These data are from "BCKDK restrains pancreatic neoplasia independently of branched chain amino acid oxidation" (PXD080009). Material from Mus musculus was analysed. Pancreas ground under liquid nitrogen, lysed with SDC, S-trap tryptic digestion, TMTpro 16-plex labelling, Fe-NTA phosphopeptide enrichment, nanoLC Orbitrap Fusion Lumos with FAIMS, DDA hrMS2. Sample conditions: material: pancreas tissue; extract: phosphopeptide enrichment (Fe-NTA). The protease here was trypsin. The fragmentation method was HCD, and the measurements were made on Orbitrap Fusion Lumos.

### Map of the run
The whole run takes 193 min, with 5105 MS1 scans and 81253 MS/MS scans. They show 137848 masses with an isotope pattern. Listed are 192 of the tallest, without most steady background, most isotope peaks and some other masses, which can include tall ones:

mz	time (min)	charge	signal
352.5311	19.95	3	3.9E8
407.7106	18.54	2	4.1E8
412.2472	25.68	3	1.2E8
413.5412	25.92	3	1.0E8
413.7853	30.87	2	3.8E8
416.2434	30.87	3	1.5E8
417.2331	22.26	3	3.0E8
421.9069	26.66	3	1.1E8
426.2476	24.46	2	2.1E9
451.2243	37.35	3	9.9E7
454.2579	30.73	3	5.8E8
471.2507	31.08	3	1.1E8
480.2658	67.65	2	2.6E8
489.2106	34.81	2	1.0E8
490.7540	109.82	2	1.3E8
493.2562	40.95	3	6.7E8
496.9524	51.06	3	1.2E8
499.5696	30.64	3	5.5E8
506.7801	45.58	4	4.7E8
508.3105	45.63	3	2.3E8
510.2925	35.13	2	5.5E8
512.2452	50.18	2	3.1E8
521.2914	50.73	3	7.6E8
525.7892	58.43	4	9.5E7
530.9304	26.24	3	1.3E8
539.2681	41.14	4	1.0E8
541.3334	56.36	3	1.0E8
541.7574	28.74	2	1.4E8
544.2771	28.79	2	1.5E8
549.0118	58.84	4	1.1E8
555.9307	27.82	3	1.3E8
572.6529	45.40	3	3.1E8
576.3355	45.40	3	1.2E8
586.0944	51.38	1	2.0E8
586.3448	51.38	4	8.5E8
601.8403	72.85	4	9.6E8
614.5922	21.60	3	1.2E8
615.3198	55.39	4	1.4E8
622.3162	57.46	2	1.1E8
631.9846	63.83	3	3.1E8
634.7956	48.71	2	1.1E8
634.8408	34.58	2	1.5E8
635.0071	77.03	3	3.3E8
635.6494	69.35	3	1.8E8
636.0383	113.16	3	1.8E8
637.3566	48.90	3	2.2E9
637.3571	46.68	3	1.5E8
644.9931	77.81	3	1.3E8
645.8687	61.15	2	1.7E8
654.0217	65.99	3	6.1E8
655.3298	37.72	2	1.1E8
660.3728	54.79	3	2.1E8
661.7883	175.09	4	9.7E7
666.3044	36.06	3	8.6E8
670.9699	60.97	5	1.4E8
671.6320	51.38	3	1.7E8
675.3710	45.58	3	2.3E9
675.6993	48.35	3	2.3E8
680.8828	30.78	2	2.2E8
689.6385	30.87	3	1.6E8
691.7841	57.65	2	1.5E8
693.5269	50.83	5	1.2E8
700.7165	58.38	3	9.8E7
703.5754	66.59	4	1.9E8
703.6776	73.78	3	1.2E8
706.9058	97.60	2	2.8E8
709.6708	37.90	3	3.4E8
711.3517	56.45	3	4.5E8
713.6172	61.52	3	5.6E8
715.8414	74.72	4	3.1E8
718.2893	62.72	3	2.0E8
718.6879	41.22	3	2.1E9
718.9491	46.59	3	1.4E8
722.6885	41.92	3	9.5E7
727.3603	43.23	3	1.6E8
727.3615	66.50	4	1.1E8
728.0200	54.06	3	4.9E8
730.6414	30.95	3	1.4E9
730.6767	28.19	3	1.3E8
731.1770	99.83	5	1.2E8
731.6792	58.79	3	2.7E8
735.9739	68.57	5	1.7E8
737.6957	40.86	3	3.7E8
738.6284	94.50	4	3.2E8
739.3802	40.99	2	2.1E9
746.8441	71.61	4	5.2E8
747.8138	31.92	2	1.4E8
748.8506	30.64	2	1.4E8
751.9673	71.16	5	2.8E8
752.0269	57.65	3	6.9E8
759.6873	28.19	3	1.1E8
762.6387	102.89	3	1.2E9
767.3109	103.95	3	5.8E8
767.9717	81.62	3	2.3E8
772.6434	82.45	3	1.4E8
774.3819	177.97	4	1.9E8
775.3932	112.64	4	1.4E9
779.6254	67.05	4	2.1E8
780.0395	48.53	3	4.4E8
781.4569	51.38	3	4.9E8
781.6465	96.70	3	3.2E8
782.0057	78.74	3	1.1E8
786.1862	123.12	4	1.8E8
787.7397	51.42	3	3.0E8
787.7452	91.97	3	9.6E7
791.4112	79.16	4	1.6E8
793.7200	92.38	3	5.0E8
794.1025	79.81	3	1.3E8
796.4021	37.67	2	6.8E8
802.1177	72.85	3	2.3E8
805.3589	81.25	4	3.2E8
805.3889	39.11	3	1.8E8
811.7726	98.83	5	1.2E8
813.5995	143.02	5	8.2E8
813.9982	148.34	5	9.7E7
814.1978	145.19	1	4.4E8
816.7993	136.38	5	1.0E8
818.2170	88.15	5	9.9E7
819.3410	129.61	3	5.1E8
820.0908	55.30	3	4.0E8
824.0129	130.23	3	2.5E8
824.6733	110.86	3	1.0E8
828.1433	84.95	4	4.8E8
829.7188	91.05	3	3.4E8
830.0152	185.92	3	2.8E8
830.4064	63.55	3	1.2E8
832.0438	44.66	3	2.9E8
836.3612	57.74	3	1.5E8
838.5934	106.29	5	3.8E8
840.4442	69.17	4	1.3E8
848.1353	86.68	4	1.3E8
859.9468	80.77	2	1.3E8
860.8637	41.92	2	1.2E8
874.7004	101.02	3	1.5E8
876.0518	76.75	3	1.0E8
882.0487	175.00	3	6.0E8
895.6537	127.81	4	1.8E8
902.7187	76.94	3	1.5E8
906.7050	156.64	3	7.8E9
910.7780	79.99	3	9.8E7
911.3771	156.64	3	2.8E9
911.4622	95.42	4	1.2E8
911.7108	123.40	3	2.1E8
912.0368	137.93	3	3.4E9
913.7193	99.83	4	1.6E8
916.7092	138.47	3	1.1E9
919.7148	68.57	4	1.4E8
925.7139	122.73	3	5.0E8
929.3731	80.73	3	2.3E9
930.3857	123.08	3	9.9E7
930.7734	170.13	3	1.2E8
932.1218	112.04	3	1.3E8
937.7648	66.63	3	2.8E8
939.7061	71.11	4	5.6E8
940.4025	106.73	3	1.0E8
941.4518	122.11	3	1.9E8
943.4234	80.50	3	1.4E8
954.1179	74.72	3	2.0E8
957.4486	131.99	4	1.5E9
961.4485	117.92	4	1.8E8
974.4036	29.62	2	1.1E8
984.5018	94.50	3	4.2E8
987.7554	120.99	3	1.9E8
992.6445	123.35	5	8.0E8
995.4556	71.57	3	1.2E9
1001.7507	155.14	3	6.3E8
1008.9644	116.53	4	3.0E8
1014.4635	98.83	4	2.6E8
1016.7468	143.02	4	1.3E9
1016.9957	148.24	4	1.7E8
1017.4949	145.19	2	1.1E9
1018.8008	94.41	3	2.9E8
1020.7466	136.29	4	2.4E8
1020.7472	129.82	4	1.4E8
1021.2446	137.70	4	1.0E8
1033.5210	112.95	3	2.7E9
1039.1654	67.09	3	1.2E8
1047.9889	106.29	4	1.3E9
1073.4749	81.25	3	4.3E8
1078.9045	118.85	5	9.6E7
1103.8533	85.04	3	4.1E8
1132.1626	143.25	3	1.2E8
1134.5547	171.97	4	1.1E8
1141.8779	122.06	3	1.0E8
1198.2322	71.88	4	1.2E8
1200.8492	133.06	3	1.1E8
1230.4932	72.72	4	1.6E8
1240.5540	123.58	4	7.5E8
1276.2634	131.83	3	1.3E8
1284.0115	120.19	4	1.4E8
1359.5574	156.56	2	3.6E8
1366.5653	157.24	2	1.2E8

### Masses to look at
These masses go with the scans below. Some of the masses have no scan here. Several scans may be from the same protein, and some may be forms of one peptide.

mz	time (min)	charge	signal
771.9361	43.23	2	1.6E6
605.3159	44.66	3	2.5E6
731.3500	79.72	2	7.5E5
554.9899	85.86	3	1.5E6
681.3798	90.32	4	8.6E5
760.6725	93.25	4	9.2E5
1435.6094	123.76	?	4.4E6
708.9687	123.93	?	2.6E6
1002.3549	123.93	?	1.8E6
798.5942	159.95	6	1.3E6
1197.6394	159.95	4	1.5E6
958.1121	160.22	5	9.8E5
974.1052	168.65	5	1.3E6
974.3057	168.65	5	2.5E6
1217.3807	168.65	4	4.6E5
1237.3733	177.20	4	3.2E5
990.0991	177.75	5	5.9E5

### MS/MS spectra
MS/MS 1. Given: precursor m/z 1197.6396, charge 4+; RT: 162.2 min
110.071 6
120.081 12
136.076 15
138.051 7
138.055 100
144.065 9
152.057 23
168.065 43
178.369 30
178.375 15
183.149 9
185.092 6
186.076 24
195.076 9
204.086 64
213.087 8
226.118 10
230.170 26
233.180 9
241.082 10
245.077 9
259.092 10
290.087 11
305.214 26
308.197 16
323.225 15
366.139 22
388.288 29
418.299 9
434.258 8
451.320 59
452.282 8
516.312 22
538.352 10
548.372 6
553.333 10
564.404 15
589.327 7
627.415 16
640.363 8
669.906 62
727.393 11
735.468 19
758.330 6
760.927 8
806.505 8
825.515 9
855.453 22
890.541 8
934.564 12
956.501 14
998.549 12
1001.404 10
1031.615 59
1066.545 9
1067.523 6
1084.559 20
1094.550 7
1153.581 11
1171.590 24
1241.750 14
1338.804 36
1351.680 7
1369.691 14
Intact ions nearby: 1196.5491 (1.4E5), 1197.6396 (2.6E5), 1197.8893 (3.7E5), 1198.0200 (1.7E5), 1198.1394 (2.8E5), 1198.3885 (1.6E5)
Proposed peptides:
- [TMTpro]-FTSSQTQSPTPPK[TMTpro]PPS[Phospho]PSFELGLSNFPPLPGAAGNLK[TMTpro] picked at isotope +1 - fair
- [TMTpro]-FTSSQTQSPTPPK[TMTpro]PPSPS[Phospho]FELGLSNFPPLPGAAGNLK[TMTpro] picked at isotope +1 - speculative
- [TMTpro]-FTSSQTQSPTPPK[TMTpro]PPSPSFELGLS[Phospho]NFPPLPGAAGNLK[TMTpro] picked at isotope +1 - speculative
The peaks do not settle the modification site.
Protein: La-related protein 4B (Larp4b, Q6A0A2)
Peak assignments (first sequence):
110.071 6 unknown
120.081 12 immonium F
136.076 15 unknown
138.051 7 unknown
138.055 100 unknown
144.065 9 unknown
152.057 23 unknown
168.065 43 unknown
178.369 30 unknown
178.375 15 unknown
183.149 9 unknown
185.092 6 internal-SP
186.076 24 unknown
195.076 9 unknown
204.086 64 unknown
213.087 8 unknown
226.118 10 internal-PGA
230.170 26 unknown
233.180 9 unknown
241.082 10 unknown
245.077 9 unknown
259.092 10 unknown
290.087 11 unknown
305.214 26 cleaved tag
308.197 16 internal-PPL
323.225 15 unknown
366.139 22 unknown
388.288 29 unknown
418.299 9 unknown
434.258 8 unknown
451.320 59 y1
452.282 8 b1
516.312 22 y8^2+
538.352 10 unknown
548.372 6 unknown
553.333 10 b2
564.404 15 y2
589.327 7 unknown
627.415 16 internal-PPK[TMTpro]
640.363 8 b3
669.906 62 y11^2+
727.393 11 b4
735.468 19 y4
758.330 6 unknown
760.927 8 unknown
806.505 8 y5
825.515 9 internal-PTPPK[TMTpro]
855.453 22 b5
890.541 8 unknown
934.564 12 y7
956.501 14 b6
998.549 12 b13^2+
1001.404 10 unknown
1031.615 59 y8
1066.545 9 b7-18
1067.523 6 b7-17
1084.559 20 b7
1094.550 7 unknown
1153.581 11 b8-18
1171.590 24 b8
1241.750 14 y10
1338.804 36 y11
1351.680 7 b10-18
1369.691 14 b10

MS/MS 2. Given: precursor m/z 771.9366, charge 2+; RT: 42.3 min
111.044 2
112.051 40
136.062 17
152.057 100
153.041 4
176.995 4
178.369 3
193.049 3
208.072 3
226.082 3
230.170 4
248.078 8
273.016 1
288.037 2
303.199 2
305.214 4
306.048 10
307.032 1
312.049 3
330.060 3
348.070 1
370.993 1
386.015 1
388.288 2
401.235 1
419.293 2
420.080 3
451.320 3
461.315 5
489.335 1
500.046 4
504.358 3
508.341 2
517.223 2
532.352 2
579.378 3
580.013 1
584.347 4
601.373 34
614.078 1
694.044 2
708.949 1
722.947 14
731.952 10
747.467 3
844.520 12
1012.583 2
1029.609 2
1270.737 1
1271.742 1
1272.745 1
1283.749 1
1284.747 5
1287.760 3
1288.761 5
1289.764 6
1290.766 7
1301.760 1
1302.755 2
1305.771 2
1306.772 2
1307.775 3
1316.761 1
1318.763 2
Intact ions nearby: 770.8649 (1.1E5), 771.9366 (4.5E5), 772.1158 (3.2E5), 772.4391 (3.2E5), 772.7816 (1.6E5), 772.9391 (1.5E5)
Proposed peptides:
- [TMTpro]-RAS[Phospho]PPAAGK[TMTpro] - firm
Protein: La-related protein 4B (Larp4b, Q6A0A2)
Peak assignments:
111.044 2 unknown
112.051 40 unknown
136.062 17 unknown
152.057 100 unknown
153.041 4 unknown
176.995 4 unknown
178.369 3 unknown
193.049 3 unknown
208.072 3 unknown
226.082 3 unknown
230.170 4 unknown
248.078 8 unknown
273.016 1 unknown
288.037 2 unknown
303.199 2 unknown
305.214 4 cleaved tag
306.048 10 unknown
307.032 1 unknown
312.049 3 unknown
330.060 3 unknown
348.070 1 unknown
370.993 1 unknown
386.015 1 unknown
388.288 2 unknown
401.235 1 unknown
419.293 2 unknown
420.080 3 unknown
451.320 3 y1
461.315 5 b1
489.335 1 unknown
500.046 4 unknown
504.358 3 a2
508.341 2 y2
517.223 2 unknown
532.352 2 b2
579.378 3 y3
580.013 1 unknown
584.347 4 unknown
601.373 34 b3-98
614.078 1 unknown
694.044 2 unknown
708.949 1 unknown
722.947 14 parent-98^2+
731.952 10 unknown
747.467 3 y5
844.520 12 y6
1012.583 2 unknown
1029.609 2 unknown
1270.737 1 unknown
1271.742 1 unknown
1272.745 1 unknown
1283.749 1 unknown
1284.747 5 unknown
1287.760 3 unknown
1288.761 5 unknown
1289.764 6 unknown
1290.766 7 unknown
1301.760 1 unknown
1302.755 2 unknown
1305.771 2 unknown
1306.772 2 unknown
1307.775 3 unknown
1316.761 1 unknown
1318.763 2 unknown

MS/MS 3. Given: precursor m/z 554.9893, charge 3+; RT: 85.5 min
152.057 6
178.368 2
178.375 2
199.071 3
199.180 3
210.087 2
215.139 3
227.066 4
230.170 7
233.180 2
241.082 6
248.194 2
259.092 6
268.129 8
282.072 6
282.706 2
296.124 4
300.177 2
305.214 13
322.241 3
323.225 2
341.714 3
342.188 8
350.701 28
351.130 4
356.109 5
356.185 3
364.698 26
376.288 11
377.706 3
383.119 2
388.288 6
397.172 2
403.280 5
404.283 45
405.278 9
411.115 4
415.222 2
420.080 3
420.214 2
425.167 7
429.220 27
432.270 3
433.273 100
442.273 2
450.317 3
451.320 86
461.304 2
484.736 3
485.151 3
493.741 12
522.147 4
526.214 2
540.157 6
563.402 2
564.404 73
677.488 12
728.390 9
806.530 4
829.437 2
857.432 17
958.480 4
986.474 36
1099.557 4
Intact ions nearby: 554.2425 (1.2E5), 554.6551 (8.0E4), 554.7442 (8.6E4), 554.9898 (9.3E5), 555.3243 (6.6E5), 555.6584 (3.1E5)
Proposed peptides:
- [TMTpro]-QPS[Dehydrated]EEEIIK[TMTpro] - good
Protein: Astrocytic phosphoprotein PEA-15 (Pea15, Q62048)
Peak assignments:
152.057 6 unknown
178.368 2 unknown
178.375 2 unknown
199.071 3 internal-S[Dehydrated]E
199.180 3 unknown
210.087 2 unknown
215.139 3 unknown
227.066 4 unknown
230.170 7 unknown
233.180 2 unknown
241.082 6 internal-EE-18
248.194 2 unknown
259.092 6 internal-EE
268.129 8 unknown
282.072 6 unknown
282.706 2 y2^2+
296.124 4 internal-PS[Dehydrated]E
300.177 2 unknown
305.214 13 cleaved tag
322.241 3 unknown
323.225 2 unknown
341.714 3 unknown
342.188 8 unknown
350.701 28 unknown
351.130 4 unknown
356.109 5 unknown
356.185 3 unknown
364.698 26 unknown
376.288 11 unknown
377.706 3 unknown
383.119 2 unknown
388.288 6 unknown
397.172 2 unknown
403.280 5 unknown
404.283 45 unknown
405.278 9 a1
411.115 4 unknown
415.222 2 unknown
420.080 3 unknown
420.214 2 unknown
425.167 7 internal-PS[Dehydrated]EE
429.220 27 unknown
432.270 3 unknown
433.273 100 b1
442.273 2 unknown
450.317 3 unknown
451.320 86 y1
461.304 2 unknown
484.736 3 unknown
485.151 3 unknown
493.741 12 unknown
522.147 4 unknown
526.214 2 unknown
540.157 6 unknown
563.402 2 unknown
564.404 73 y2
677.488 12 y3
728.390 9 b4
806.530 4 y4
829.437 2 a5
857.432 17 b5
958.480 4 a6
986.474 36 b6
1099.557 4 b7

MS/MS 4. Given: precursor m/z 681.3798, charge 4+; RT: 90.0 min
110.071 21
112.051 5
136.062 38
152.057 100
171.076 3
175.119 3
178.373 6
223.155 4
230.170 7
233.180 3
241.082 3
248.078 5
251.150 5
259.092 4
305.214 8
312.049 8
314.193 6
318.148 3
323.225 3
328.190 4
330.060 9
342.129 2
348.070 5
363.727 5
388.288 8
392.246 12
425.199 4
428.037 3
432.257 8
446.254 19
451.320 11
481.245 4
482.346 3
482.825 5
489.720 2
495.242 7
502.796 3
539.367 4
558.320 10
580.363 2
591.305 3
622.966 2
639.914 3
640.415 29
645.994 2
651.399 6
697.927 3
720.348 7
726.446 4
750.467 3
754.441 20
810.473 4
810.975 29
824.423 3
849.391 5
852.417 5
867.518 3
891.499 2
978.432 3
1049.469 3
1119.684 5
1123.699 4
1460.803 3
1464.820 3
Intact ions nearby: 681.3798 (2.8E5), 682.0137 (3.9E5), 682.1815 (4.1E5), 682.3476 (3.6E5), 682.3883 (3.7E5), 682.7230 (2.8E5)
Proposed peptides:
- [TMTpro]-SPS[Phospho]PVHLPEDPK[TMTpro]VAEK[TMTpro] - firm
Protein: La-related protein 4B (Larp4b, Q6A0A2)
Peak assignments:
110.071 21 immonium H
112.051 5 unknown
136.062 38 unknown
152.057 100 unknown
171.076 3 unknown
175.119 3 unknown
178.373 6 unknown
223.155 4 unknown
230.170 7 unknown
233.180 3 unknown
241.082 3 unknown
248.078 5 unknown
251.150 5 unknown
259.092 4 unknown
305.214 8 cleaved tag
312.049 8 unknown
314.193 6 unknown
318.148 3 unknown
323.225 3 unknown
328.190 4 unknown
330.060 9 unknown
342.129 2 internal-PED
348.070 5 unknown
363.727 5 unknown
388.288 8 unknown
392.246 12 b1
425.199 4 unknown
428.037 3 unknown
432.257 8 unknown
446.254 19 b6-98^2+
451.320 11 y1
481.245 4 unknown
482.346 3 unknown
482.825 5 unknown
489.720 2 unknown
495.242 7 b6^2+
502.796 3 b7-98^2+
539.367 4 unknown
558.320 10 b3-98
580.363 2 y2
591.305 3 b8-18^2+
622.966 2 unknown
639.914 3 unknown
640.415 29 y6^2+
645.994 2 unknown
651.399 6 y3
697.927 3 y7^2+
720.348 7 unknown
726.446 4 unknown
750.467 3 y4
754.441 20 b5-98
810.473 4 unknown
810.975 29 y9^2+
824.423 3 a5
849.391 5 unknown
852.417 5 b5
867.518 3 y10^2+
891.499 2 b6-98
978.432 3 unknown
1049.469 3 unknown
1119.684 5 unknown
1123.699 4 unknown
1460.803 3 unknown
1464.820 3 unknown

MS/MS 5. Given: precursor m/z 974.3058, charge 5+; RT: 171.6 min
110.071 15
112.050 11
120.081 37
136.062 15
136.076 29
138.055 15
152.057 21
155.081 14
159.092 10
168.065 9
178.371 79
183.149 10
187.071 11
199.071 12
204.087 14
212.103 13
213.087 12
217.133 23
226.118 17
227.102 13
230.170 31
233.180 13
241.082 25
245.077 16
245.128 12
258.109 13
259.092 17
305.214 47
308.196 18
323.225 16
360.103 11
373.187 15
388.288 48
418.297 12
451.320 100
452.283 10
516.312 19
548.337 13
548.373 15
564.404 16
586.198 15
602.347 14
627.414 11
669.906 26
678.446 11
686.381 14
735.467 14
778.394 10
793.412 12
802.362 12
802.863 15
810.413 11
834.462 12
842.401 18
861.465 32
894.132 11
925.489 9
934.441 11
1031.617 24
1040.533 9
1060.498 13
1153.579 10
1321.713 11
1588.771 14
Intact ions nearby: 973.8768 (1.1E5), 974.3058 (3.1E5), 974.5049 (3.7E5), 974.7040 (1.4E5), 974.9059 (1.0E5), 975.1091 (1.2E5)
Proposed peptides: none found

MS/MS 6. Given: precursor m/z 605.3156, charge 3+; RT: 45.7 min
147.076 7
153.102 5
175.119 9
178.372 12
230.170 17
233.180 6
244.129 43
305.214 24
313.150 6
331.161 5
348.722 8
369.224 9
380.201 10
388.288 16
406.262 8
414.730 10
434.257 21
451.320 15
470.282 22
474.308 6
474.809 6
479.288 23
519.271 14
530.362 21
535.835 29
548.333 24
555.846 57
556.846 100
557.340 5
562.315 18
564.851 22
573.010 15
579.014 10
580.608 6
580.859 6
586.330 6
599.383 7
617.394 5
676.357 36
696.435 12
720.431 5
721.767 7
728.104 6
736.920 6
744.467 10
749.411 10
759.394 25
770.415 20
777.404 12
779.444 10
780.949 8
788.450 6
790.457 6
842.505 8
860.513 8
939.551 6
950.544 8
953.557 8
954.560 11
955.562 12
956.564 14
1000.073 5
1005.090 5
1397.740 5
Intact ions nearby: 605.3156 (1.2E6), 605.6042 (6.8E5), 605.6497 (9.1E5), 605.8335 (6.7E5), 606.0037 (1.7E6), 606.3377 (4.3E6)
Proposed peptides:
- [TMTpro]-EQNTPPK[TMTpro]S[Phospho]PQ - good
- [TMTpro]-EQNT[Phospho]PPK[TMTpro]SPQ - speculative
The peaks do not settle the modification site.
Protein: La-related protein 4B (Larp4b, Q6A0A2)
Peak assignments (first sequence):
147.076 7 y1
153.102 5 unknown
175.119 9 unknown
178.372 12 unknown
230.170 17 unknown
233.180 6 unknown
244.129 43 y2
305.214 24 cleaved tag
313.150 6 y3-98
331.161 5 unknown
348.722 8 unknown
369.224 9 unknown
380.201 10 y7^3+
388.288 16 unknown
406.262 8 a1
414.730 10 unknown
434.257 21 b1
451.320 15 unknown
470.282 22 y6-98^2+
474.308 6 unknown
474.809 6 unknown
479.288 23 unknown
519.271 14 y6^2+
530.362 21 unknown
535.835 29 unknown
548.333 24 unknown
555.846 57 unknown
556.846 100 unknown
557.340 5 unknown
562.315 18 b2
564.851 22 unknown
573.010 15 unknown
579.014 10 unknown
580.608 6 unknown
580.859 6 unknown
586.330 6 unknown
599.383 7 unknown
617.394 5 unknown
676.357 36 b3
696.435 12 unknown
720.431 5 unknown
721.767 7 unknown
728.104 6 unknown
736.920 6 b8-98^2+
744.467 10 unknown
749.411 10 a4
759.394 25 b4-18
770.415 20 unknown
777.404 12 b4
779.444 10 unknown
780.949 8 unknown
788.450 6 unknown
790.457 6 unknown
842.505 8 y5-98
860.513 8 unknown
939.551 6 y6-98
950.544 8 unknown
953.557 8 unknown
954.560 11 unknown
955.562 12 unknown
956.564 14 unknown
1000.073 5 unknown
1005.090 5 unknown
1397.740 5 unknown

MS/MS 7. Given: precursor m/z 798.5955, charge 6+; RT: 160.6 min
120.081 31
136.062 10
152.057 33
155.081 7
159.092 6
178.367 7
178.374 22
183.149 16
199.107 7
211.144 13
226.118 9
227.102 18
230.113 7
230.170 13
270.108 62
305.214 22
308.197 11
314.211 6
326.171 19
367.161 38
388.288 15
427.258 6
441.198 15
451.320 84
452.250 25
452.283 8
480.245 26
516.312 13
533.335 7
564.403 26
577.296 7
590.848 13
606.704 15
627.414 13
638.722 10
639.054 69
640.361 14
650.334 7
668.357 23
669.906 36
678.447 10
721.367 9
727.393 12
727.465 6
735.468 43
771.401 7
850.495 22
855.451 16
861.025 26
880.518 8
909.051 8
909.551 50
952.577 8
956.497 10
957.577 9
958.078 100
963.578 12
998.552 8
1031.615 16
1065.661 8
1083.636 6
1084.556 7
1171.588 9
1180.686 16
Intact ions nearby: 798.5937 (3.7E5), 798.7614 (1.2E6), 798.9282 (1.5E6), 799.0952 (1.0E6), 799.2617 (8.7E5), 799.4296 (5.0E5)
Proposed peptides:
- [TMTpro]-FTSSQTQSPTPPK[TMTpro]PPS[Phospho]PSFELGLSNFPPLPGAAGNLK[TMTpro] - tentative
- [TMTpro]-FTSSQTQSPTPPK[TMTpro]PPSPS[Phospho]FELGLSNFPPLPGAAGNLK[TMTpro] - speculative
- [TMTpro]-FTSSQTQSPTPPK[TMTpro]PPSPSFELGLS[Phospho]NFPPLPGAAGNLK[TMTpro] - speculative
- [TMTpro]-FTSSQTQSPT[Phospho]PPK[TMTpro]PPSPSFELGLSNFPPLPGAAGNLK[TMTpro] - speculative
The peaks do not settle the modification site.
Protein: La-related protein 4B (Larp4b, Q6A0A2)
Peak assignments (first sequence):
120.081 31 immonium F
136.062 10 unknown
152.057 33 unknown
155.081 7 unknown
159.092 6 unknown
178.367 7 unknown
178.374 22 unknown
183.149 16 unknown
199.107 7 unknown
211.144 13 unknown
226.118 9 internal-PGA
227.102 18 unknown
230.113 7 unknown
230.170 13 unknown
270.108 62 unknown
305.214 22 cleaved tag
308.197 11 internal-PPL
314.211 6 unknown
326.171 19 unknown
367.161 38 unknown
388.288 15 unknown
427.258 6 unknown
441.198 15 unknown
451.320 84 y1
452.250 25 unknown
452.283 8 b1
480.245 26 unknown
516.312 13 y8^2+
533.335 7 unknown
564.403 26 y2
577.296 7 unknown
590.848 13 unknown
606.704 15 unknown
627.414 13 internal-PPK[TMTpro]
638.722 10 unknown
639.054 69 unknown
640.361 14 b3
650.334 7 unknown
668.357 23 unknown
669.906 36 y11^2+
678.447 10 y3
721.367 9 unknown
727.393 12 b4
727.465 6 unknown
735.468 43 y4
771.401 7 unknown
850.495 22 unknown
855.451 16 b5
861.025 26 unknown
880.518 8 unknown
909.051 8 unknown
909.551 50 unknown
952.577 8 unknown
956.497 10 b6
957.577 9 unknown
958.078 100 unknown
963.578 12 unknown
998.552 8 b13^2+
1031.615 16 y8
1065.661 8 unknown
1083.636 6 unknown
1084.556 7 b7
1171.588 9 b8
1180.686 16 unknown

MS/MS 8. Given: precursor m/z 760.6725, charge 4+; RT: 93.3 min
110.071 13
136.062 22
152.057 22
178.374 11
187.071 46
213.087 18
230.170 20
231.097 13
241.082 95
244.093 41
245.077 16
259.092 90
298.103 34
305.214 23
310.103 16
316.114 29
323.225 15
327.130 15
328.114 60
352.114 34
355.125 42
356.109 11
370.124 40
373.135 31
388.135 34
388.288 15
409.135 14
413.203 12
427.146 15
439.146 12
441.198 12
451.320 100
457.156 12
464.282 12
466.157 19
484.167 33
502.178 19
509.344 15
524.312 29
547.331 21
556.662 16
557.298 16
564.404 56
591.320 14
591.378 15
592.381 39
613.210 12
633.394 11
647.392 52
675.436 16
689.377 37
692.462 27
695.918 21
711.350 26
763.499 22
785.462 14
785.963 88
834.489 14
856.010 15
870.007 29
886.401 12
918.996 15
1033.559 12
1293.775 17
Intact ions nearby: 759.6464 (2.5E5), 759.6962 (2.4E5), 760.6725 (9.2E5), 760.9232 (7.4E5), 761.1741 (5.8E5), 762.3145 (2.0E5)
Proposed peptides:
- [TMTpro]-K[TMTpro]REEAAPPT[Phospho]PAPDDLAQLK[TMTpro] - firm
Protein: Protein LYRIC (Mtdh, Q80WJ7)
Peak assignments:
110.071 13 unknown
136.062 22 unknown
152.057 22 unknown
178.374 11 unknown
187.071 46 unknown
213.087 18 unknown
230.170 20 unknown
231.097 13 unknown
241.082 95 unknown
244.093 41 unknown
245.077 16 unknown
259.092 90 unknown
298.103 34 unknown
305.214 23 cleaved tag
310.103 16 unknown
316.114 29 unknown
323.225 15 unknown
327.130 15 unknown
328.114 60 internal-PDD
352.114 34 unknown
355.125 42 unknown
356.109 11 unknown
370.124 40 unknown
373.135 31 unknown
388.135 34 unknown
388.288 15 unknown
409.135 14 unknown
413.203 12 unknown
427.146 15 unknown
439.146 12 unknown
441.198 12 internal-PDDL
451.320 100 y1
457.156 12 unknown
464.282 12 b7^3+
466.157 19 unknown
484.167 33 unknown
502.178 19 unknown
509.344 15 unknown
524.312 29 unknown
547.331 21 unknown
556.662 16 unknown
557.298 16 unknown
564.404 56 y2
591.320 14 unknown
591.378 15 unknown
592.381 39 unknown
613.210 12 unknown
633.394 11 unknown
647.392 52 b6^2+
675.436 16 y3-17
689.377 37 unknown
692.462 27 y3
695.918 21 b7^2+
711.350 26 unknown
763.499 22 y4
785.462 14 unknown
785.963 88 b9-98^2+
834.489 14 b10-98^2+
856.010 15 unknown
870.007 29 b11-98^2+
886.401 12 unknown
918.996 15 b11^2+
1033.559 12 b14-98^2+
1293.775 17 b6

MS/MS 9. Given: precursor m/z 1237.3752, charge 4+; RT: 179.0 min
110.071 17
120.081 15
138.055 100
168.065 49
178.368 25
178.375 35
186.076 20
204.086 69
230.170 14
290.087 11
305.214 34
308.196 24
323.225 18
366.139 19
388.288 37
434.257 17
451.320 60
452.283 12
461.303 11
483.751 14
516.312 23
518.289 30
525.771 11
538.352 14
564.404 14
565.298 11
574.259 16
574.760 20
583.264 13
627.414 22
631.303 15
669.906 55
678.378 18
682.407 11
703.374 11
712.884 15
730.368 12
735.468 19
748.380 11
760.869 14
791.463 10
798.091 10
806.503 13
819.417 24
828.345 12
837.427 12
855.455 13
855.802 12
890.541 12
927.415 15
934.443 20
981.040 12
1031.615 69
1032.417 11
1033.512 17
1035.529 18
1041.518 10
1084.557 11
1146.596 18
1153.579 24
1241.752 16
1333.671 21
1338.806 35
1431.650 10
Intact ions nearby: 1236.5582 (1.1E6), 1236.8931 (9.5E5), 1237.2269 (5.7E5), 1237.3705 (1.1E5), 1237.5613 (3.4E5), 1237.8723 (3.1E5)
Proposed peptides:
- [TMTpro]-FTSSQTQS[Phospho]PT[Phospho]PPK[TMTpro]PPS[Phospho]PSFELGLSNFPPLPGAAGNLK[TMTpro] - tentative
- [TMTpro]-FTSSQTQS[Phospho]PT[Phospho]PPK[TMTpro]PPSPS[Phospho]FELGLSNFPPLPGAAGNLK[TMTpro] - speculative
- [TMTpro]-FTSSQTQS[Phospho]PT[Phospho]PPK[TMTpro]PPSPSFELGLS[Phospho]NFPPLPGAAGNLK[TMTpro] - speculative
- [TMTpro]-FTSSQTQS[Phospho]PTPPK[TMTpro]PPS[Phospho]PS[Phospho]FELGLSNFPPLPGAAGNLK[TMTpro] - speculative
The peaks do not settle the modification site.
Protein: La-related protein 4B (Larp4b, Q6A0A2), if the peptide is right
Peak assignments (first sequence):
110.071 17 unknown
120.081 15 immonium F
138.055 100 unknown
168.065 49 unknown
178.368 25 unknown
178.375 35 unknown
186.076 20 unknown
204.086 69 unknown
230.170 14 unknown
290.087 11 unknown
305.214 34 cleaved tag
308.196 24 internal-PPL
323.225 18 unknown
366.139 19 unknown
388.288 37 unknown
434.257 17 unknown
451.320 60 y1
452.283 12 b1
461.303 11 unknown
483.751 14 unknown
516.312 23 y8^2+
518.289 30 unknown
525.771 11 unknown
538.352 14 unknown
564.404 14 y2
565.298 11 unknown
574.259 16 unknown
574.760 20 unknown
583.264 13 unknown
627.414 22 internal-PPK[TMTpro]
631.303 15 unknown
669.906 55 y11^2+
678.378 18 unknown
682.407 11 unknown
703.374 11 unknown
712.884 15 unknown
730.368 12 unknown
735.468 19 y4
748.380 11 unknown
760.869 14 unknown
791.463 10 unknown
798.091 10 unknown
806.503 13 y5
819.417 24 unknown
828.345 12 unknown
837.427 12 unknown
855.455 13 b5
855.802 12 unknown
890.541 12 unknown
927.415 15 unknown
934.443 20 unknown
981.040 12 unknown
1031.615 69 y8
1032.417 11 unknown
1033.512 17 unknown
1035.529 18 unknown
1041.518 10 unknown
1084.557 11 b7
1146.596 18 unknown
1153.579 24 b8-98
1241.752 16 y10
1333.671 21 unknown
1338.806 35 y11
1431.650 10 b10-98

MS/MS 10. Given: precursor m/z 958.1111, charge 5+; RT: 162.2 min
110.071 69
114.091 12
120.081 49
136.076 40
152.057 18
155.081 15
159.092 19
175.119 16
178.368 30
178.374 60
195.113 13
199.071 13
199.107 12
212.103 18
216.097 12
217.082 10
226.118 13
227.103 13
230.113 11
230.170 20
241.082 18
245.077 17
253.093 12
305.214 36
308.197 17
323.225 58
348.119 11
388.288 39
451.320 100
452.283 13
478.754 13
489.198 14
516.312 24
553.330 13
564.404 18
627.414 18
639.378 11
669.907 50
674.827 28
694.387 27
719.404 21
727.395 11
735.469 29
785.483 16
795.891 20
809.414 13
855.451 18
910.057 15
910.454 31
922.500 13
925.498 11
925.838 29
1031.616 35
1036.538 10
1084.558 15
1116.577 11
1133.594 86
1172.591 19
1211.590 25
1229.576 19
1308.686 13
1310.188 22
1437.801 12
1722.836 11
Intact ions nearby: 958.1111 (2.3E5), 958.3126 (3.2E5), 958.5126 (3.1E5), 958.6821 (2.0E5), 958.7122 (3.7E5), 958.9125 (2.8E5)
Proposed peptides:
- [TMTpro]-FTSSQTQS[Phospho]PTPPK[TMTpro]PPSPSFELGLSNFPPLPGAAGNLK[TMTpro] - tentative
- [TMTpro]-FTSSQTQSPTPPK[TMTpro]PPS[Phospho]PSFELGLSNFPPLPGAAGNLK[TMTpro] - speculative
- [TMTpro]-FTSSQTQSPT[Phospho]PPK[TMTpro]PPSPSFELGLSNFPPLPGAAGNLK[TMTpro] - speculative
- [TMTpro]-FTSSQTQSPTPPK[TMTpro]PPSPS[Phospho]FELGLSNFPPLPGAAGNLK[TMTpro] - speculative
The peaks do not settle the modification site.
Protein: La-related protein 4B (Larp4b, Q6A0A2)
Peak assignments (first sequence):
110.071 69 unknown
114.091 12 unknown
120.081 49 immonium F
136.076 40 unknown
152.057 18 unknown
155.081 15 unknown
159.092 19 unknown
175.119 16 unknown
178.368 30 unknown
178.374 60 unknown
195.113 13 unknown
199.071 13 unknown
199.107 12 unknown
212.103 18 unknown
216.097 12 unknown
217.082 10 unknown
226.118 13 internal-PGA
227.103 13 unknown
230.113 11 unknown
230.170 20 unknown
241.082 18 unknown
245.077 17 unknown
253.093 12 unknown
305.214 36 cleaved tag
308.197 17 internal-PPL
323.225 58 unknown
348.119 11 unknown
388.288 39 unknown
451.320 100 y1
452.283 13 b1
478.754 13 unknown
489.198 14 unknown
516.312 24 y8^2+
553.330 13 b2
564.404 18 y2
627.414 18 internal-PPK[TMTpro]
639.378 11 unknown
669.907 50 y11^2+
674.827 28 unknown
694.387 27 unknown
719.404 21 unknown
727.395 11 b4
735.469 29 y4
785.483 16 unknown
795.891 20 unknown
809.414 13 unknown
855.451 18 b5
910.057 15 unknown
910.454 31 unknown
922.500 13 unknown
925.498 11 unknown
925.838 29 unknown
1031.616 35 y8
1036.538 10 unknown
1084.558 15 b7
1116.577 11 unknown
1133.594 86 unknown
1172.591 19 unknown
1211.590 25 unknown
1229.576 19 unknown
1308.686 13 unknown
1310.188 22 unknown
1437.801 12 unknown
1722.836 11 unknown

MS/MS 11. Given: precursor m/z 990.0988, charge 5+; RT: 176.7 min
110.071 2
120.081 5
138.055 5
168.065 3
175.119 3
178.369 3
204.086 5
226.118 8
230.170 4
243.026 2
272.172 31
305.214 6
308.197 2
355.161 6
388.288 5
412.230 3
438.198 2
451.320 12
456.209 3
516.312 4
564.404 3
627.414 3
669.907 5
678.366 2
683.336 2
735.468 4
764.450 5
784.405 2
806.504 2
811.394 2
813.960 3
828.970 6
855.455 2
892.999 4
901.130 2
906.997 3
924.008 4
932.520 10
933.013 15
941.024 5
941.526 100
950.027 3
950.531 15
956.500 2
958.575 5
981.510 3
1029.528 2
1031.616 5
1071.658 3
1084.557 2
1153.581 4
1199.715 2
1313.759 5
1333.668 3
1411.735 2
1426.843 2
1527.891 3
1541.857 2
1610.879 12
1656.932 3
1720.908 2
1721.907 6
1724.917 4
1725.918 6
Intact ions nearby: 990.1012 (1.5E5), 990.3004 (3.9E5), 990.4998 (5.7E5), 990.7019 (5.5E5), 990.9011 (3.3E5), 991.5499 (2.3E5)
Proposed peptides:
- [TMTpro]-FTSSQTQS[Phospho]PT[Phospho]PPK[TMTpro]PPS[Phospho]PSFELGLSNFPPLPGAAGNLK[TMTpro] - tentative
- [TMTpro]-FTSSQTQS[Phospho]PT[Phospho]PPK[TMTpro]PPSPSFELGLS[Phospho]NFPPLPGAAGNLK[TMTpro] - speculative
- [TMTpro]-FTSSQTQS[Phospho]PT[Phospho]PPK[TMTpro]PPSPS[Phospho]FELGLSNFPPLPGAAGNLK[TMTpro] - speculative
- [TMTpro]-FTSSQTQS[Phospho]PTPPK[TMTpro]PPS[Phospho]PSFELGLS[Phospho]NFPPLPGAAGNLK[TMTpro] - speculative
The peaks do not settle the modification site.
Protein: La-related protein 4B (Larp4b, Q6A0A2), if the peptide is right
Peak assignments (first sequence):
110.071 2 unknown
120.081 5 immonium F
138.055 5 unknown
168.065 3 unknown
175.119 3 unknown
178.369 3 unknown
204.086 5 unknown
226.118 8 unknown
230.170 4 unknown
243.026 2 unknown
272.172 31 unknown
305.214 6 cleaved tag
308.197 2 unknown
355.161 6 unknown
388.288 5 unknown
412.230 3 unknown
438.198 2 unknown
451.320 12 y1
456.209 3 unknown
516.312 4 y8^2+
564.404 3 y2
627.414 3 unknown
669.907 5 y11^2+
678.366 2 unknown
683.336 2 unknown
735.468 4 y4
764.450 5 unknown
784.405 2 unknown
806.504 2 y5
811.394 2 unknown
813.960 3 unknown
828.970 6 unknown
855.455 2 b5
892.999 4 unknown
901.130 2 unknown
906.997 3 unknown
924.008 4 unknown
932.520 10 unknown
933.013 15 unknown
941.024 5 unknown
941.526 100 unknown
950.027 3 unknown
950.531 15 unknown
956.500 2 b6
958.575 5 unknown
981.510 3 unknown
1029.528 2 b13-98^2+
1031.616 5 y8
1071.658 3 unknown
1084.557 2 b7
1153.581 4 b8-98
1199.715 2 unknown
1313.759 5 unknown
1333.668 3 unknown
1411.735 2 unknown
1426.843 2 unknown
1527.891 3 unknown
1541.857 2 unknown
1610.879 12 unknown
1656.932 3 unknown
1720.908 2 unknown
1721.907 6 unknown
1724.917 4 unknown
1725.918 6 unknown

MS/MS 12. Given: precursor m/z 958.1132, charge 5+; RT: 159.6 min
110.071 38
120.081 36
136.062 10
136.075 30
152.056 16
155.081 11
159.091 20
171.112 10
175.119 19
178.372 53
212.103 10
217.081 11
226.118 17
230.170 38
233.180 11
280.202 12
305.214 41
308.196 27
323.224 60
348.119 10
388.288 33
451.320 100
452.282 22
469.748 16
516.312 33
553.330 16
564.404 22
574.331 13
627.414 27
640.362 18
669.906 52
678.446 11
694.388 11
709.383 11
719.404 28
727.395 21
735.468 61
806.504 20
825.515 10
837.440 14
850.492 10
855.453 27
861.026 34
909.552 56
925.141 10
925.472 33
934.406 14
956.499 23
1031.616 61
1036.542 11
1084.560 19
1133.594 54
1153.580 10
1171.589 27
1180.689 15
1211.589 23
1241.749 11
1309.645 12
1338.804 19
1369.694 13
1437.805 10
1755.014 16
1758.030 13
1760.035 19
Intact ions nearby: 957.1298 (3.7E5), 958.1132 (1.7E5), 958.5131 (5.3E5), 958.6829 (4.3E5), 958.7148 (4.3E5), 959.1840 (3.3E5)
Proposed peptides:
- [TMTpro]-FTSSQTQSPTPPK[TMTpro]PPS[Phospho]PSFELGLSNFPPLPGAAGNLK[TMTpro] - tentative
- [TMTpro]-FTSSQTQSPTPPK[TMTpro]PPSPS[Phospho]FELGLSNFPPLPGAAGNLK[TMTpro] - speculative
- [TMTpro]-FTSSQTQSPTPPK[TMTpro]PPSPSFELGLS[Phospho]NFPPLPGAAGNLK[TMTpro] - speculative
The peaks do not settle the modification site.
Protein: La-related protein 4B (Larp4b, Q6A0A2)
Peak assignments (first sequence):
110.071 38 unknown
120.081 36 immonium F
136.062 10 unknown
136.075 30 unknown
152.056 16 unknown
155.081 11 internal-PG
159.091 20 unknown
171.112 10 internal-LG
175.119 19 unknown
178.372 53 unknown
212.103 10 unknown
217.081 11 unknown
226.118 17 internal-PGA
230.170 38 unknown
233.180 11 unknown
280.202 12 unknown
305.214 41 cleaved tag
308.196 27 internal-PPL
323.224 60 unknown
348.119 10 unknown
388.288 33 unknown
451.320 100 y1
452.282 22 b1
469.748 16 unknown
516.312 33 y8^2+
553.330 16 b2
564.404 22 y2
574.331 13 unknown
627.414 27 internal-PPK[TMTpro]
640.362 18 b3
669.906 52 y11^2+
678.446 11 y3
694.388 11 unknown
709.383 11 b4-18
719.404 28 unknown
727.395 21 b4
735.468 61 y4
806.504 20 y5
825.515 10 internal-PTPPK[TMTpro]
837.440 14 b5-18
850.492 10 unknown
855.453 27 b5
861.026 34 unknown
909.552 56 unknown
925.141 10 unknown
925.472 33 unknown
934.406 14 unknown
956.499 23 b6
1031.616 61 y8
1036.542 11 unknown
1084.560 19 b7
1133.594 54 unknown
1153.580 10 b8-18
1171.589 27 b8
1180.689 15 unknown
1211.589 23 unknown
1241.749 11 y10
1309.645 12 unknown
1338.804 19 y11
1369.694 13 b10
1437.805 10 unknown
1755.014 16 unknown
1758.030 13 unknown
1760.035 19 unknown

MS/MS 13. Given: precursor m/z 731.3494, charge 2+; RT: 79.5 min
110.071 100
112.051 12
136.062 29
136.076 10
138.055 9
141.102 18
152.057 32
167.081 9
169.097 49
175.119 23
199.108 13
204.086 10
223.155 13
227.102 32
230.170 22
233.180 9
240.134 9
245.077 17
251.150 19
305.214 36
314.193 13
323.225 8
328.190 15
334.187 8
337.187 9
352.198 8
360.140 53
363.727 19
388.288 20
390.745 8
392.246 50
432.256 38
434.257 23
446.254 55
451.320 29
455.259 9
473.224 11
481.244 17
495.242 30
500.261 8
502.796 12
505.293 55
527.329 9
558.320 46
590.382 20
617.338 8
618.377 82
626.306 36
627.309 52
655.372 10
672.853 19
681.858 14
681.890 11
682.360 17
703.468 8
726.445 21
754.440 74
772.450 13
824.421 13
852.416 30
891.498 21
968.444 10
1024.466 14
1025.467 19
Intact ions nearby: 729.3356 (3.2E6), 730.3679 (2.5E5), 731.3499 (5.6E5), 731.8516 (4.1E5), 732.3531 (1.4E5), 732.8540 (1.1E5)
Against scan 4, the neutral mass is about 1260.81 Da lighter. The peaks in common include scan 4's b1, b5 and b6^2+.
Proposed peptides:
- [TMTpro]-SPS[Phospho]PVHLPED - firm
Protein: La-related protein 4B (Larp4b, Q6A0A2)
Peak assignments:
110.071 100 immonium H
112.051 12 unknown
136.062 29 unknown
136.076 10 unknown
138.055 9 unknown
141.102 18 unknown
152.057 32 unknown
167.081 9 unknown
169.097 49 unknown
175.119 23 unknown
199.108 13 unknown
204.086 10 unknown
223.155 13 unknown
227.102 32 unknown
230.170 22 unknown
233.180 9 unknown
240.134 9 unknown
245.077 17 y2-18
251.150 19 unknown
305.214 36 cleaved tag
314.193 13 unknown
323.225 8 unknown
328.190 15 unknown
334.187 8 internal-PVH
337.187 9 unknown
352.198 8 unknown
360.140 53 y3
363.727 19 unknown
388.288 20 unknown
390.745 8 unknown
392.246 50 b1
432.256 38 unknown
434.257 23 unknown
446.254 55 b6-98^2+
451.320 29 unknown
455.259 9 unknown
473.224 11 y4
481.244 17 unknown
495.242 30 b6^2+
500.261 8 unknown
502.796 12 b7-98^2+
505.293 55 unknown
527.329 9 unknown
558.320 46 b3-98
590.382 20 unknown
617.338 8 unknown
618.377 82 unknown
626.306 36 unknown
627.309 52 unknown
655.372 10 b4-98
672.853 19 unknown
681.858 14 unknown
681.890 11 unknown
682.360 17 parent-98^2+
703.468 8 unknown
726.445 21 unknown
754.440 74 b5-98
772.450 13 unknown
824.421 13 a5
852.416 30 b5
891.498 21 b6-98
968.444 10 unknown
1024.466 14 unknown
1025.467 19 unknown

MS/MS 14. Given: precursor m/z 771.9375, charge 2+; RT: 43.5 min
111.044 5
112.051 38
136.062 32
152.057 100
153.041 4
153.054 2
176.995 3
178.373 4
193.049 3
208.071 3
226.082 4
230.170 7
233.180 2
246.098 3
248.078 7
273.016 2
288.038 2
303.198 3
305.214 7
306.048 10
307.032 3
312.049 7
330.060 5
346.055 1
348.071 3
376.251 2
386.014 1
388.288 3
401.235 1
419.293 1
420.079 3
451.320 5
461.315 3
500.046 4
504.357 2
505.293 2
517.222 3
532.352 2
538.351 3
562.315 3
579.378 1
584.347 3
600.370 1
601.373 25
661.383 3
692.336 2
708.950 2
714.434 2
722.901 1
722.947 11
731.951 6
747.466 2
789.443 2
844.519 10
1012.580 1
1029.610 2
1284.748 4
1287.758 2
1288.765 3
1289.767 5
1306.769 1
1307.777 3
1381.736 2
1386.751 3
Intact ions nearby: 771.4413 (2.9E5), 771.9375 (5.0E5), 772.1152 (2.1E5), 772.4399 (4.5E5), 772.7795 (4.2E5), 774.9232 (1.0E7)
The same precursor as scan 2. Shared peaks include that scan's b1, b2, y1, y3, y5 and y6.
Proposed peptides:
- [TMTpro]-RAS[Phospho]PPAAGK[TMTpro] - firm
Protein: La-related protein 4B (Larp4b, Q6A0A2)
Peak assignments:
111.044 5 unknown
112.051 38 unknown
136.062 32 unknown
152.057 100 unknown
153.041 4 unknown
153.054 2 unknown
176.995 3 unknown
178.373 4 unknown
193.049 3 unknown
208.071 3 unknown
226.082 4 unknown
230.170 7 unknown
233.180 2 unknown
246.098 3 unknown
248.078 7 unknown
273.016 2 unknown
288.038 2 unknown
303.198 3 unknown
305.214 7 cleaved tag
306.048 10 unknown
307.032 3 unknown
312.049 7 unknown
330.060 5 unknown
346.055 1 unknown
348.071 3 unknown
376.251 2 unknown
386.014 1 unknown
388.288 3 unknown
401.235 1 unknown
419.293 1 unknown
420.079 3 unknown
451.320 5 y1
461.315 3 b1
500.046 4 unknown
504.357 2 a2
505.293 2 unknown
517.222 3 unknown
532.352 2 b2
538.351 3 unknown
562.315 3 unknown
579.378 1 y3
584.347 3 unknown
600.370 1 unknown
601.373 25 b3-98
661.383 3 unknown
692.336 2 unknown
708.950 2 unknown
714.434 2 unknown
722.901 1 unknown
722.947 11 parent-98^2+
731.951 6 unknown
747.466 2 y5
789.443 2 unknown
844.519 10 y6
1012.580 1 unknown
1029.610 2 unknown
1284.748 4 unknown
1287.758 2 unknown
1288.765 3 unknown
1289.767 5 unknown
1306.769 1 unknown
1307.777 3 unknown
1381.736 2 unknown
1386.751 3 unknown

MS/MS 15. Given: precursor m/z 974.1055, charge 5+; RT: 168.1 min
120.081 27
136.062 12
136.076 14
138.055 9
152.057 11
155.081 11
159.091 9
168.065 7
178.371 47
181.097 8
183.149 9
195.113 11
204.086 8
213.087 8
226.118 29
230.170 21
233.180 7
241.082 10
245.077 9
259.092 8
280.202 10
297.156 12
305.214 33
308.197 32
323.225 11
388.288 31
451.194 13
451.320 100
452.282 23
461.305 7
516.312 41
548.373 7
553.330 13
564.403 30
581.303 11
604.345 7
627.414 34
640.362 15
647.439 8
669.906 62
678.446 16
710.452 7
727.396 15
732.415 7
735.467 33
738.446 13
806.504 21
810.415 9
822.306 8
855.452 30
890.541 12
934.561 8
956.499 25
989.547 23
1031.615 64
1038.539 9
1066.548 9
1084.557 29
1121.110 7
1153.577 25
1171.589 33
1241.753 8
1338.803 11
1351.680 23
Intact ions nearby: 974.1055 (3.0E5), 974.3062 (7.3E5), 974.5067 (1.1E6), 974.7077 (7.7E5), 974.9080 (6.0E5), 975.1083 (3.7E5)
Proposed peptides:
- [TMTpro]-FTSSQTQSPT[Phospho]PPK[TMTpro]PPS[Phospho]PSFELGLSNFPPLPGAAGNLK[TMTpro] - tentative
- [TMTpro]-FTSSQTQSPT[Phospho]PPK[TMTpro]PPSPS[Phospho]FELGLSNFPPLPGAAGNLK[TMTpro] - speculative
- [TMTpro]-FTSSQTQSPT[Phospho]PPK[TMTpro]PPSPSFELGLS[Phospho]NFPPLPGAAGNLK[TMTpro] - speculative
The peaks do not settle the modification site.
Protein: La-related protein 4B (Larp4b, Q6A0A2)
Peak assignments (first sequence):
120.081 27 immonium F
136.062 12 unknown
136.076 14 unknown
138.055 9 unknown
152.057 11 unknown
155.081 11 internal-PG
159.091 9 unknown
168.065 7 unknown
178.371 47 unknown
181.097 8 unknown
183.149 9 unknown
195.113 11 internal-PP
204.086 8 unknown
213.087 8 unknown
226.118 29 internal-PGA
230.170 21 unknown
233.180 7 unknown
241.082 10 unknown
245.077 9 unknown
259.092 8 unknown
280.202 10 unknown
297.156 12 internal-PGAA
305.214 33 cleaved tag
308.197 32 internal-PPL
323.225 11 unknown
388.288 31 unknown
451.194 13 unknown
451.320 100 y1
452.282 23 b1
461.305 7 unknown
516.312 41 y8^2+
548.373 7 unknown
553.330 13 b2
564.403 30 y2
581.303 11 unknown
604.345 7 unknown
627.414 34 internal-PPK[TMTpro]
640.362 15 b3
647.439 8 unknown
669.906 62 y11^2+
678.446 16 y3
710.452 7 unknown
727.396 15 b4
732.415 7 unknown
735.467 33 y4
738.446 13 unknown
806.504 21 y5
810.415 9 unknown
822.306 8 unknown
855.452 30 b5
890.541 12 unknown
934.561 8 y7
956.499 25 b6
989.547 23 b13-98^2+
1031.615 64 y8
1038.539 9 b13^2+
1066.548 9 b7-18
1084.557 29 b7
1121.110 7 unknown
1153.577 25 b8-18
1171.589 33 b8
1241.753 8 y10
1338.803 11 y11
1351.680 23 b10-98

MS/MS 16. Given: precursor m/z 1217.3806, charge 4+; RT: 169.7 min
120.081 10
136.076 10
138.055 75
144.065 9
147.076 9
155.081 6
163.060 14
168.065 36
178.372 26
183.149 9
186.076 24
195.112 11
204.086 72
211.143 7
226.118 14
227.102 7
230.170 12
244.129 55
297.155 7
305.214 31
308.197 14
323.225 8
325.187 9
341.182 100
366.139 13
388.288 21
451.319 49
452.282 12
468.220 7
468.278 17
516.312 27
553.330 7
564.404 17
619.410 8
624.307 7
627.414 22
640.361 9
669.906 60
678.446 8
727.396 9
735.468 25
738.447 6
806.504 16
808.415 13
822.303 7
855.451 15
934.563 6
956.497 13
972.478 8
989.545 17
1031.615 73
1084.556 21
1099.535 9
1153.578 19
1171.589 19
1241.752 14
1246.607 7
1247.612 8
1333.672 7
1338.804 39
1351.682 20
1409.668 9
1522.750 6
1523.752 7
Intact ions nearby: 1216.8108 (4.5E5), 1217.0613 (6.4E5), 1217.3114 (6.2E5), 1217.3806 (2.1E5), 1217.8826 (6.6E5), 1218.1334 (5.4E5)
Proposed peptides:
- [TMTpro]-FTSSQTQSPT[Phospho]PPK[TMTpro]PPS[Phospho]PSFELGLSNFPPLPGAAGNLK[TMTpro] - tentative
- [TMTpro]-FTSSQTQSPT[Phospho]PPK[TMTpro]PPSPS[Phospho]FELGLSNFPPLPGAAGNLK[TMTpro] - speculative
- [TMTpro]-FTSSQTQSPT[Phospho]PPK[TMTpro]PPSPSFELGLS[Phospho]NFPPLPGAAGNLK[TMTpro] - speculative
- [TMTpro]-FTSSQTQS[Phospho]PTPPK[TMTpro]PPS[Phospho]PSFELGLSNFPPLPGAAGNLK[TMTpro] - speculative
The peaks do not settle the modification site.
Protein: La-related protein 4B (Larp4b, Q6A0A2)
Peak assignments (first sequence):
120.081 10 immonium F
136.076 10 unknown
138.055 75 unknown
144.065 9 unknown
147.076 9 unknown
155.081 6 internal-PG
163.060 14 unknown
168.065 36 unknown
178.372 26 unknown
183.149 9 internal-PL-28
186.076 24 unknown
195.112 11 internal-PP
204.086 72 unknown
211.143 7 internal-PL
226.118 14 internal-PGA
227.102 7 unknown
230.170 12 unknown
244.129 55 unknown
297.155 7 internal-PGAA
305.214 31 cleaved tag
308.197 14 internal-PPL
323.225 8 unknown
325.187 9 unknown
341.182 100 unknown
366.139 13 unknown
388.288 21 unknown
451.319 49 y1
452.282 12 b1
468.220 7 internal-PGAAGN
468.278 17 unknown
516.312 27 y8^2+
553.330 7 b2
564.404 17 y2
619.410 8 unknown
624.307 7 unknown
627.414 22 internal-PPK[TMTpro]
640.361 9 b3
669.906 60 y11^2+
678.446 8 y3
727.396 9 b4
735.468 25 y4
738.447 6 unknown
806.504 16 y5
808.415 13 unknown
822.303 7 unknown
855.451 15 b5
934.563 6 y7
956.497 13 b6
972.478 8 unknown
989.545 17 b13-98^2+
1031.615 73 y8
1084.556 21 b7
1099.535 9 unknown
1153.578 19 b8-18
1171.589 19 b8
1241.752 14 y10
1246.607 7 unknown
1247.612 8 unknown
1333.672 7 unknown
1338.804 39 y11
1351.682 20 b10-98
1409.668 9 unknown
1522.750 6 unknown
1523.752 7 unknown

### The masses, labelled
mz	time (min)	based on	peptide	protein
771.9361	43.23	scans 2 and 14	[TMTpro]-RAS[Phospho]PPAAGK[TMTpro]	Larp4b
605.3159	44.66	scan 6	[TMTpro]-EQNTPPK[TMTpro]S[Phospho]PQ (site uncertain)	Larp4b
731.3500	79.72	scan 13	[TMTpro]-SPS[Phospho]PVHLPED	Larp4b
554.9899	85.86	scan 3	[TMTpro]-QPS[Dehydrated]EEEIIK[TMTpro]	Pea15
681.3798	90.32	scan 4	[TMTpro]-SPS[Phospho]PVHLPEDPK[TMTpro]VAEK[TMTpro]	Larp4b
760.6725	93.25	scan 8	[TMTpro]-K[TMTpro]REEAAPPT[Phospho]PAPDDLAQLK[TMTpro]	Mtdh
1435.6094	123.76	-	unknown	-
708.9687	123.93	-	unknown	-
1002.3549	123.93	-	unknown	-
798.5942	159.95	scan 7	[TMTpro]-FTSSQTQSPTPPK[TMTpro]PPS[Phospho]PSFELGLSNFPPLPGAAGNLK[TMTpro] (site uncertain)	Larp4b
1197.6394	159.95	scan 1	[TMTpro]-FTSSQTQSPTPPK[TMTpro]PPS[Phospho]PSFELGLSNFPPLPGAAGNLK[TMTpro] picked at isotope +1 (site uncertain)	Larp4b
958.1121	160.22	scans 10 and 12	[TMTpro]-FTSSQTQSPTPPK[TMTpro]PPS[Phospho]PSFELGLSNFPPLPGAAGNLK[TMTpro] (site uncertain)	Larp4b
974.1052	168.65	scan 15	[TMTpro]-FTSSQTQSPT[Phospho]PPK[TMTpro]PPS[Phospho]PSFELGLSNFPPLPGAAGNLK[TMTpro] (site uncertain)	Larp4b
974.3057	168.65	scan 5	unknown	-
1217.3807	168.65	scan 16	[TMTpro]-FTSSQTQSPT[Phospho]PPK[TMTpro]PPS[Phospho]PSFELGLSNFPPLPGAAGNLK[TMTpro] (site uncertain)	Larp4b
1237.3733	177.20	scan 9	[TMTpro]-FTSSQTQS[Phospho]PT[Phospho]PPK[TMTpro]PPS[Phospho]PSFELGLSNFPPLPGAAGNLK[TMTpro] (only a guess)	Larp4b, if the peptide is right
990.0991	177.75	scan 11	[TMTpro]-FTSSQTQS[Phospho]PT[Phospho]PPK[TMTpro]PPS[Phospho]PSFELGLSNFPPLPGAAGNLK[TMTpro] (only a guess)	Larp4b, if the peptide is right

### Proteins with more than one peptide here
- Scans 1, 2, 4, 6, 7, 10, 12, 13, 14, 15 and 16: 5 peptides of La-related protein 4B (Larp4b, Q6A0A2). These scans cover residues 511-547, 601-616, 719-727 and 732-741 of its 741 residues. Scans 9 and 11 may belong here too.